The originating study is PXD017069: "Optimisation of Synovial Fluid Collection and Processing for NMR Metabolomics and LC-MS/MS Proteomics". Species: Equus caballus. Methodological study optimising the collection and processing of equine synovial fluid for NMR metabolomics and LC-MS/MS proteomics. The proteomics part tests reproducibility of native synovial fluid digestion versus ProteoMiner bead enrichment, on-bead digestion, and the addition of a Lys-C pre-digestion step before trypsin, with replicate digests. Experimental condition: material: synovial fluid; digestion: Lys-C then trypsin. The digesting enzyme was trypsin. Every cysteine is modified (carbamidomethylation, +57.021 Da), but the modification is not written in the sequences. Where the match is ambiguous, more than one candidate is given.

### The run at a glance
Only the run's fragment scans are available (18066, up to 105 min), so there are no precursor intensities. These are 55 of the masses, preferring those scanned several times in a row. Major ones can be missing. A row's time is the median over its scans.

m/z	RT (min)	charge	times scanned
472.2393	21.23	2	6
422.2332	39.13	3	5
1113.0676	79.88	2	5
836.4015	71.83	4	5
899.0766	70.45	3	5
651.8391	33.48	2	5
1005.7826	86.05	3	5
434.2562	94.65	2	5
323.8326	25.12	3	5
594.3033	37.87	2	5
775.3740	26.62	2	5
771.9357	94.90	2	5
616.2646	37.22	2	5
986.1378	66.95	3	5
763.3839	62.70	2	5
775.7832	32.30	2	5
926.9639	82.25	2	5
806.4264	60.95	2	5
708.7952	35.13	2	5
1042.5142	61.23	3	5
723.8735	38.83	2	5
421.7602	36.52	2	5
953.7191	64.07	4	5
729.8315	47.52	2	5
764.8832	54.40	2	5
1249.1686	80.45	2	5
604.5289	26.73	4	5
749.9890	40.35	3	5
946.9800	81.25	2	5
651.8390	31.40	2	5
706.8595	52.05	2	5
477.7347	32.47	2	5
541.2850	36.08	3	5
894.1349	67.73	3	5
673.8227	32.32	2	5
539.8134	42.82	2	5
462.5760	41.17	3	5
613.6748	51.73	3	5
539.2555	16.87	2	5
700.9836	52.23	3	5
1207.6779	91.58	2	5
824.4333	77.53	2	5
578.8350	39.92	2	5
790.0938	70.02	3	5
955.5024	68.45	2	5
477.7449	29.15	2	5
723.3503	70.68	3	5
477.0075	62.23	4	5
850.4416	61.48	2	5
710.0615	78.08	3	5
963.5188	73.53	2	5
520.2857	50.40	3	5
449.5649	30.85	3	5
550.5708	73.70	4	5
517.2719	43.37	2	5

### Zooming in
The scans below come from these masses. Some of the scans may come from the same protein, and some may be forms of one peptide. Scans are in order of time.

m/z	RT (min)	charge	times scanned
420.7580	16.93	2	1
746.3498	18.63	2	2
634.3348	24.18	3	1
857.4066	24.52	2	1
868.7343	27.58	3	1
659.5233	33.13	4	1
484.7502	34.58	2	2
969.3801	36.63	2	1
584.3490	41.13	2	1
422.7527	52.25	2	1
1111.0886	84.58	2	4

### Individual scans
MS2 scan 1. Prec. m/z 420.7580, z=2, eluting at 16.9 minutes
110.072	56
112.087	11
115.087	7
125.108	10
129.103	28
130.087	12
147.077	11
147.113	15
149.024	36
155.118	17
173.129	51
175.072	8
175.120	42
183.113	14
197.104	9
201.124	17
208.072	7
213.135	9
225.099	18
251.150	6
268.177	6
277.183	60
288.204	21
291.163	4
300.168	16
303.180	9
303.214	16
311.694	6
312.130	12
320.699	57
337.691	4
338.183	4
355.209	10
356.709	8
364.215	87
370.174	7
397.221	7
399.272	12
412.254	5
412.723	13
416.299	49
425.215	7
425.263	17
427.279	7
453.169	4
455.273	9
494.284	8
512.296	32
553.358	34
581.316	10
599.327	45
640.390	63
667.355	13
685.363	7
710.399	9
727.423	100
Fragment assignments: 147.113 (y1), 303.214 (y2), 416.299 (y3), 553.358 (y4), 277.183 (y4²⁺), 640.390 (y5), 320.699 (y5²⁺), 727.423 (y6), 364.215 (y6²⁺), 201.124 (b2), 425.215 (b4), 129.103 (y1-H2O), 130.087 (y1-NH3), 399.272 (y3-NH3), 311.694 (y5-H2O²⁺), 710.399 (y6-NH3), 355.209 (y6-H2O²⁺), 183.113 (b2-H2O), 173.129 (a2), 397.221 (a4), 147.077 (int. SS-CO), 175.072 (int. SS), 197.104 (int. SH-CO), 225.099 (int. SH), 251.150 (int. HL), 312.130 (int. SSH), 338.183 (int. SHL), 494.284 (int. SHLR), 110.072 (imm H), 112.087 (imm R-NH3)
Peptide call: LSSHLRK 0.99
Protein: Apolipoprotein E (APOE, F6VBP9)

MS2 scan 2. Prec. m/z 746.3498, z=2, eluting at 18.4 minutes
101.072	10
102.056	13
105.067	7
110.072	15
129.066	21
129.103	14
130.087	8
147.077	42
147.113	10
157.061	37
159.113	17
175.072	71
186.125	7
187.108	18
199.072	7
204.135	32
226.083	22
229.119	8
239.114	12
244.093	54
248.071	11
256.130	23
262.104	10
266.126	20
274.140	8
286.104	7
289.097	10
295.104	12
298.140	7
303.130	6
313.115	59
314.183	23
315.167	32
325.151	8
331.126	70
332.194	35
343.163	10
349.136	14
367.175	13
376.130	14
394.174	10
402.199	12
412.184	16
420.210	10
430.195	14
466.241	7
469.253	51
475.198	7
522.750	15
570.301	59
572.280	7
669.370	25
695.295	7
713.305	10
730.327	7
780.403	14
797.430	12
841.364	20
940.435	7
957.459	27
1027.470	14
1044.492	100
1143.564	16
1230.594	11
Fragment assignments: 147.113 (y1), 204.135 (y2), 332.194 (y3), 469.253 (y4), 570.301 (y5), 669.370 (y6), 797.430 (y7), 957.459 (y8), 1044.492 (y9), 522.750 (y9²⁺), 1143.564 (y10), 572.280 (y10²⁺), 1230.594 (y11), 175.072 (b2), 262.104 (b3), 349.136 (b4), 129.103 (y1-H2O), 130.087 (y1-NH3), 186.125 (y2-H2O), 187.108 (y2-NH3), 314.183 (y3-H2O), 315.167 (y3-NH3), 780.403 (y7-NH3), 940.435 (y8-NH3), 1027.470 (y9-NH3), 157.061 (b2-H2O), 244.093 (b3-H2O), 331.126 (b4-H2O), 430.195 (b5-H2O), 147.077 (a2), 239.114 (int. TH), 248.071 (int. SC), 256.130 (int. SSV-H2O), 266.126 (int. HQ), 274.140 (int. SSV), 289.097 (int. CQ), 367.175 (int. THQ), 376.130 (int. SCQ), 466.241 (int. QVTH), 475.198 (int. VSCQ), 101.072 (imm Q), 110.072 (imm H)
Peptide call: SSSSVSCQVTHQGK 0.99
Protein: a variant or close relative of Immmunoglobulin lambda light chain variable region (IGL, A0A0A1E4B1)

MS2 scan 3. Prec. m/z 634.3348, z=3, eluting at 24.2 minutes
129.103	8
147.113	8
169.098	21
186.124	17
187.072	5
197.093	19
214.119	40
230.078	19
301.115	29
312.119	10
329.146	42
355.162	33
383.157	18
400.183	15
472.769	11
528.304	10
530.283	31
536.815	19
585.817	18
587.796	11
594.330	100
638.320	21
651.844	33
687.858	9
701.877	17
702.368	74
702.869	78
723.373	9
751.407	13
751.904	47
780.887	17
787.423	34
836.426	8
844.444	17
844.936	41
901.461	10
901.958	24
Fragment assignments: 147.113 (y1), 536.815 (y9²⁺), 594.330 (y10²⁺), 701.877 (y12²⁺), 751.407 (y13²⁺), 844.444 (y15²⁺), 901.461 (y16²⁺), 214.119 (b2), 329.146 (b3), 400.183 (b4), 129.103 (y1-H2O), 528.304 (y9-NH3²⁺), 585.817 (y10-NH3²⁺), 197.093 (b2-NH3), 312.119 (b3-NH3), 383.157 (b4-NH3), 186.124 (a2), 301.115 (int. NDA)
Peptide call: VNDAVTNDRVQTTRPSK 0.99
Protein: Immmunoglobulin lambda light chain variable region (IGL, A0A0A1E4B1)

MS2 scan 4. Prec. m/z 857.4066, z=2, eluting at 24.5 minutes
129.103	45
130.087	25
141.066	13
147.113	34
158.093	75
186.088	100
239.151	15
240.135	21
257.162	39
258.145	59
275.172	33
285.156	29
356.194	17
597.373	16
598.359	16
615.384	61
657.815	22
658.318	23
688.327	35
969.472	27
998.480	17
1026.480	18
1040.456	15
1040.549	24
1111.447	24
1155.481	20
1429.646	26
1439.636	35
Fragment assignments: 147.113 (y1), 275.172 (y2), 688.327 (y6), 1040.549 (y9), 657.815 (y11²⁺), 1429.646 (y12), 186.088 (b2), 285.156 (b3), 1026.480 (b9), 1439.636 (b13), 129.103 (y1-H2O), 130.087 (y1-NH3), 258.145 (y2-NH3), 158.093 (a2), 257.162 (a3), 998.480 (a9), 658.318 (y11²⁺+i)
Peptide call: NAVDNCPRVPNSDQK 0.99
Protein: Cartilage oligomeric matrix protein (COMP, F6U3D3)

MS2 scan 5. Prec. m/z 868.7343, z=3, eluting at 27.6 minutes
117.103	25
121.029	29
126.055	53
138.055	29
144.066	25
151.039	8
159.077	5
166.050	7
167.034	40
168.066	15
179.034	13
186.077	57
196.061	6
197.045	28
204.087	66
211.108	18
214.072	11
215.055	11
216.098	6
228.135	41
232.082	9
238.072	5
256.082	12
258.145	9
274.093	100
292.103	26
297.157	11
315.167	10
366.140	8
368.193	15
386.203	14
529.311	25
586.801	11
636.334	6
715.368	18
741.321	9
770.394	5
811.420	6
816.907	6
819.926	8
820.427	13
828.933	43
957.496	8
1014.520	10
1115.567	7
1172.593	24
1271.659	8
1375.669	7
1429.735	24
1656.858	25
Fragment assignments: 529.311 (y4), 957.496 (y8), 1014.520 (y9), 1115.567 (y10), 1172.593 (y11), 586.801 (y11²⁺), 1271.659 (y12), 636.334 (y12²⁺), 1429.735 (y14), 715.368 (y14²⁺), 228.135 (b2), 315.167 (b3), 386.203 (b4), 258.145 (y2-H2O), 770.394 (y15-H2O²⁺), 211.108 (b2-NH3), 297.157 (b3-H2O), 368.193 (b4-H2O), 138.055 (oxonium HexNAc fragment), 144.066 (oxonium HexNAc fragment), 168.066 (oxonium HexNAc-2H2O), 186.077 (oxonium HexNAc-H2O), 204.087 (oxonium HexNAc), 274.093 (oxonium NeuAc-H2O), 292.103 (oxonium NeuAc), 366.140 (oxonium HexHexNAc), 828.933 (Y0²⁺), 1656.858 (Y0), 159.077 (int. SA), 216.098 (int. QS)
Peptide call: VQSAVGTGPTTEPREK with O-linked sugar of composition HexNAc1Hex1NeuAc2 (+947.323 Da) (unlocalised) 0.90
Protein: Apolipoprotein E (APOE, F6VBP9)

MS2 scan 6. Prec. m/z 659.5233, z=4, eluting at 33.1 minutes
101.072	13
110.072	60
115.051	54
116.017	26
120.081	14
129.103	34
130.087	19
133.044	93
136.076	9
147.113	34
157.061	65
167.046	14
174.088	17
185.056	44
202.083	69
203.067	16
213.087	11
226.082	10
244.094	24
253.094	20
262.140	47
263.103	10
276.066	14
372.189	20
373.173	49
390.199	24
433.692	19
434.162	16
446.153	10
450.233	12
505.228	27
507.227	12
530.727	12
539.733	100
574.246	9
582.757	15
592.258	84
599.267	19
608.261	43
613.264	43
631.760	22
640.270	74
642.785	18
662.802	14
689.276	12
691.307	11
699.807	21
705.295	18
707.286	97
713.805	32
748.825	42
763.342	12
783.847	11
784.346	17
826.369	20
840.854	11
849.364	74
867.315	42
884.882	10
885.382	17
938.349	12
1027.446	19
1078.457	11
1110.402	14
Fragment assignments: 147.113 (y1), 262.140 (y2), 390.199 (y3), 505.228 (y4), 592.258 (y5), 707.286 (y6), 867.315 (y7), 434.162 (y7²⁺), 938.349 (y8), 1110.402 (y10), 202.083 (b2), 1027.446 (b9), 582.757 (b10²⁺), 640.270 (b11²⁺), 713.805 (b12²⁺), 763.342 (b13²⁺), 849.364 (b15²⁺), 884.882 (b16²⁺), 129.103 (y1-H2O), 130.087 (y1-NH3), 372.189 (y3-H2O), 373.173 (y3-NH3), 574.246 (y5-H2O), 689.276 (y6-H2O), 185.056 (b2-NH3), 631.760 (b11-NH3²⁺), 705.295 (b12-NH3²⁺), 840.854 (b15-NH3²⁺), 174.088 (a2), 203.067 (int. DS), 213.087 (int. PD), 244.094 (int. DQ), 253.094 (int. DH), 263.103 (int. DF), 276.066 (int. CD), 446.153 (int. DSDQ), 101.072 (imm Q), 110.072 (imm H), 120.081 (imm F), 133.044 (imm C(cam)), 885.382 (b16²⁺+i)
Peptide call: SNPDQRDVDHDFVGDACDSDQDK 0.99
Protein: Cartilage oligomeric matrix protein (COMP, F6U3D3)

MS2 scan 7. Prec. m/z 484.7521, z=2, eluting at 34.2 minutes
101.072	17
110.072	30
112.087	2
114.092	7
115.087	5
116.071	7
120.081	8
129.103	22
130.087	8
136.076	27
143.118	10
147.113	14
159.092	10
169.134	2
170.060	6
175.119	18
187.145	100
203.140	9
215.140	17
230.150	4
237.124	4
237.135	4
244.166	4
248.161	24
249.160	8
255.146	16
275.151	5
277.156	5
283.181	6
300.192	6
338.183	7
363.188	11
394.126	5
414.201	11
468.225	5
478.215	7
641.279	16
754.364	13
Fragment assignments: 147.113 (y1), 248.161 (y2), 363.188 (y3), 478.215 (y4), 641.279 (y5), 754.364 (y6), 215.140 (b2), 129.103 (y1-H2O), 130.087 (y1-NH3), 230.150 (y2-H2O), 187.145 (a2), 249.160 (int. IY-CO), 277.156 (int. IY), 394.126 (int. YDD), 136.076 (imm Y)
Peptide call: TLIYDDTK 0.99
Protein: a variant or close relative of Immmunoglobulin lambda light chain variable region (IGL, A0A0A1E4B1)

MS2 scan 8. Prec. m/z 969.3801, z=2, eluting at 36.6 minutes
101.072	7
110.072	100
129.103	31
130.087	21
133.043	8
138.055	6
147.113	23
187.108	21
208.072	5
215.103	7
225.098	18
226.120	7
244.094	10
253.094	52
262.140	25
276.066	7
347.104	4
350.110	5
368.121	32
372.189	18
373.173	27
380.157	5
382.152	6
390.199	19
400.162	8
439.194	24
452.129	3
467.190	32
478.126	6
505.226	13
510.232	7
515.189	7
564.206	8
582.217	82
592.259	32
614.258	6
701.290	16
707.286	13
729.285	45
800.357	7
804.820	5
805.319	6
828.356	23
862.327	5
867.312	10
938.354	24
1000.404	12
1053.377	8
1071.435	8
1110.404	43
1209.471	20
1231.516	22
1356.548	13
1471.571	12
Relative to scan 6, this peptide measures about 697.32 Da lighter. Recurring here: that scan's y2, y3, y4, y5, y6, y7, y8 and y10.
Fragment assignments: 147.113 (y1), 262.140 (y2), 390.199 (y3), 505.226 (y4), 592.259 (y5), 707.286 (y6), 867.312 (y7), 938.354 (y8), 1053.377 (y9), 1110.404 (y10), 1209.471 (y11), 1356.548 (y12), 1471.571 (y13), 804.820 (y14²⁺), 862.327 (y15²⁺), 215.103 (b2), 467.190 (b4), 582.217 (b5), 729.285 (b6), 828.356 (b7), 1000.404 (b9), 1071.435 (b10), 129.103 (y1-H2O), 130.087 (y1-NH3), 372.189 (y3-H2O), 373.173 (y3-NH3), 564.206 (b5-H2O), 187.108 (a2), 439.194 (a4), 701.290 (a6), 800.357 (a7), 225.098 (int. DH-CO), 244.094 (int. DQ), 253.094 (int. DH), 276.066 (int. CD), 347.104 (int. DAC), 368.121 (int. DHD), 400.162 (int. HDF), 478.126 (int. CDSD), 515.189 (int. DHDF), 101.072 (imm Q), 110.072 (imm H), 133.043 (imm C(cam)), 805.319 (y14²⁺+i)
Peptide call: DVDHDFVGDACDSDQDK 0.99
Protein: Cartilage oligomeric matrix protein (COMP, F6U3D3)

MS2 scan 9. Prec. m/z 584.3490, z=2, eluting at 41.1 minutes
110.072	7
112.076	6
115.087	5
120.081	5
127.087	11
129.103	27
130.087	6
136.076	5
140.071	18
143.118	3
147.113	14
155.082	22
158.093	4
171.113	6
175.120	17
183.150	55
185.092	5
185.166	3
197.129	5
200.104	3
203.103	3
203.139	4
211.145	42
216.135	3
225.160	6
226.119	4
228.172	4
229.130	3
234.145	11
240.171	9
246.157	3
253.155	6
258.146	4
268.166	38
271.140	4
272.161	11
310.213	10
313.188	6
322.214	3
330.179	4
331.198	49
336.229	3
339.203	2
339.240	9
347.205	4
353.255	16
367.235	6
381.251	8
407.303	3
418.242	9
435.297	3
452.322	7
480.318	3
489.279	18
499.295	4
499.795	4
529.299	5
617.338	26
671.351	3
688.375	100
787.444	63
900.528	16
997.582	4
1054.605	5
Fragment assignments: 175.120 (y1), 246.157 (y2), 347.205 (y3), 418.242 (y4), 489.279 (y5), 617.338 (y6), 688.375 (y7), 787.444 (y8), 900.528 (y9), 997.582 (y10), 499.295 (y10²⁺), 1054.605 (y11), 171.113 (b2), 268.166 (b3), 381.251 (b4), 480.318 (b5), 158.093 (y1-NH3), 229.130 (y2-NH3), 330.179 (y3-NH3), 671.351 (y7-NH3), 143.118 (a2), 240.171 (a3), 353.255 (a4), 452.322 (a5), 127.087 (int. GP-CO), 155.082 (int. GP), 183.150 (int. PL-CO), 200.104 (int. AQ), 211.145 (int. PL), 271.140 (int. AQA), 310.213 (int. PLV), 367.235 (int. GPLV), 499.795 (y10²⁺+i)
Peptide call: LGPLVAQAATAR 0.99
Protein: Apolipoprotein E (APOE, F6VBP9)

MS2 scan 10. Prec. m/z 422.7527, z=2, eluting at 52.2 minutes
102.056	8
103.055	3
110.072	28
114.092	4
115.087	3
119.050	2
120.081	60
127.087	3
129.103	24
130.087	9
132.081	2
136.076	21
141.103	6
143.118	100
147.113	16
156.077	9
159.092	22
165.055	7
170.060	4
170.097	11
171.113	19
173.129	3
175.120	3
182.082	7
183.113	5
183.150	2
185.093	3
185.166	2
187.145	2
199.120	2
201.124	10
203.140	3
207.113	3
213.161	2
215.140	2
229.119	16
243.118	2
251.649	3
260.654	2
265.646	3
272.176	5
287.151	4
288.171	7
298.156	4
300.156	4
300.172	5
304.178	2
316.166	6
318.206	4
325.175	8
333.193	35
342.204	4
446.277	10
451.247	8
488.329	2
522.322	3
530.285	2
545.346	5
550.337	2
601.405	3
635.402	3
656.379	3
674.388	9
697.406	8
Fragment assignments: 147.113 (y1), 333.193 (y2), 446.277 (y3), 545.346 (y4), 674.388 (y5), 171.113 (b2), 300.156 (b3), 129.103 (y1-H2O), 130.087 (y1-NH3), 316.166 (y2-NH3), 656.379 (y5-H2O), 143.118 (a2), 185.166 (int. VI-CO), 201.124 (int. EV-CO), 213.161 (int. VI), 229.119 (int. EV), 272.176 (int. IW-CO), 300.172 (int. IW), 342.204 (int. LEV), 102.056 (imm E), 159.092 (imm W)
Peptide call: GLEVIWK 0.99
Protein: Immmunoglobulin lambda light chain variable region (IGL, A0A0A1E4B1)

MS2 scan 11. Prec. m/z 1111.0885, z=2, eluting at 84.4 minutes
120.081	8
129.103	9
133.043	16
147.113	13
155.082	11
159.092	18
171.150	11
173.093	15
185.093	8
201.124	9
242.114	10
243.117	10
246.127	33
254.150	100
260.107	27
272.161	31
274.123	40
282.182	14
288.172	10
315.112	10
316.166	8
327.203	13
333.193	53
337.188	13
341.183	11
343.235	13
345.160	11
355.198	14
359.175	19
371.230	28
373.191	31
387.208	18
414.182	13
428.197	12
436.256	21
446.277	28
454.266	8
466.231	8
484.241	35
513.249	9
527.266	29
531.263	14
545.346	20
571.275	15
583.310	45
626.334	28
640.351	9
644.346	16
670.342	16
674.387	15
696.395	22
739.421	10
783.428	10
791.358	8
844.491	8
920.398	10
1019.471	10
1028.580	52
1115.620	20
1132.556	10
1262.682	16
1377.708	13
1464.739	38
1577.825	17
Relative to scan 10, this peptide measures about 1376.67 Da heavier. The peaks in common include that scan's y1, y2, y3, y4 and y5.
Fragment assignments: 147.113 (y1), 333.193 (y2), 446.277 (y3), 545.346 (y4), 674.387 (y5), 844.491 (y7), 1028.580 (y9), 1115.620 (y10), 1262.682 (y11), 1377.708 (y12), 1464.739 (y13), 1577.825 (y14), 173.093 (b2), 272.161 (b3), 371.230 (b4), 531.263 (b5), 644.346 (b6), 129.103 (y1-H2O), 316.166 (y2-NH3), 155.082 (b2-H2O), 254.150 (b3-H2O), 513.249 (b5-H2O), 626.334 (b6-H2O), 739.421 (b7-H2O), 343.235 (a4), 185.093 (int. SP), 201.124 (int. TV), 242.114 (int. PSG), 246.127 (int. CL-CO), 260.107 (int. VC), 274.123 (int. CL), 355.198 (int. PSGL), 359.175 (int. VVC), 373.191 (int. VCL), 387.208 (int. CLI), 484.241 (int. PSGLE), 583.310 (int. PSGLEV), 120.081 (imm F), 133.043 (imm C(cam)), 159.092 (imm W)
Peptide call: ATVVCLISDFSPSGLEVIWK 0.99
Protein: Immmunoglobulin lambda light chain variable region (IGL, A0A0A1E4B1)

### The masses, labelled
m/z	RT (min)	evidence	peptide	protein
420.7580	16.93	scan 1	LSSHLRK	APOE
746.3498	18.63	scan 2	SSSSVSCQVTHQGK	a variant or close relative of IGL
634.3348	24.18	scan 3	VNDAVTNDRVQTTRPSK	IGL
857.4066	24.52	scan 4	NAVDNCPRVPNSDQK	COMP
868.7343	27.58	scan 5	VQSAVGTGPTTEPREK, carrying O-linked sugar of composition HexNAc1Hex1NeuAc2 (+947.323 Da) at an undetermined site	APOE
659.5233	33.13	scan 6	SNPDQRDVDHDFVGDACDSDQDK	COMP
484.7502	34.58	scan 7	TLIYDDTK	a variant or close relative of IGL
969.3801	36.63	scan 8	DVDHDFVGDACDSDQDK	COMP
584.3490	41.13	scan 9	LGPLVAQAATAR	APOE
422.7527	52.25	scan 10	GLEVIWK	IGL
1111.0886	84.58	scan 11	ATVVCLISDFSPSGLEVIWK	IGL

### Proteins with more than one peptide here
- Scans 1, 5 and 9: 3 peptides of Apolipoprotein E (APOE, F6VBP9). These scans cover residues 152-158, 196-207 and 287-302 of its 303 residues.
- Scans 2, 3, 7, 10 and 11: 5 peptides of Immmunoglobulin lambda light chain variable region (IGL, A0A0A1E4B1) or of its close relatives.
- Scans 4, 6 and 8: 3 peptides of Cartilage oligomeric matrix protein (COMP, F6U3D3). These scans cover residues 386-400 and 418-440 of its 761 residues.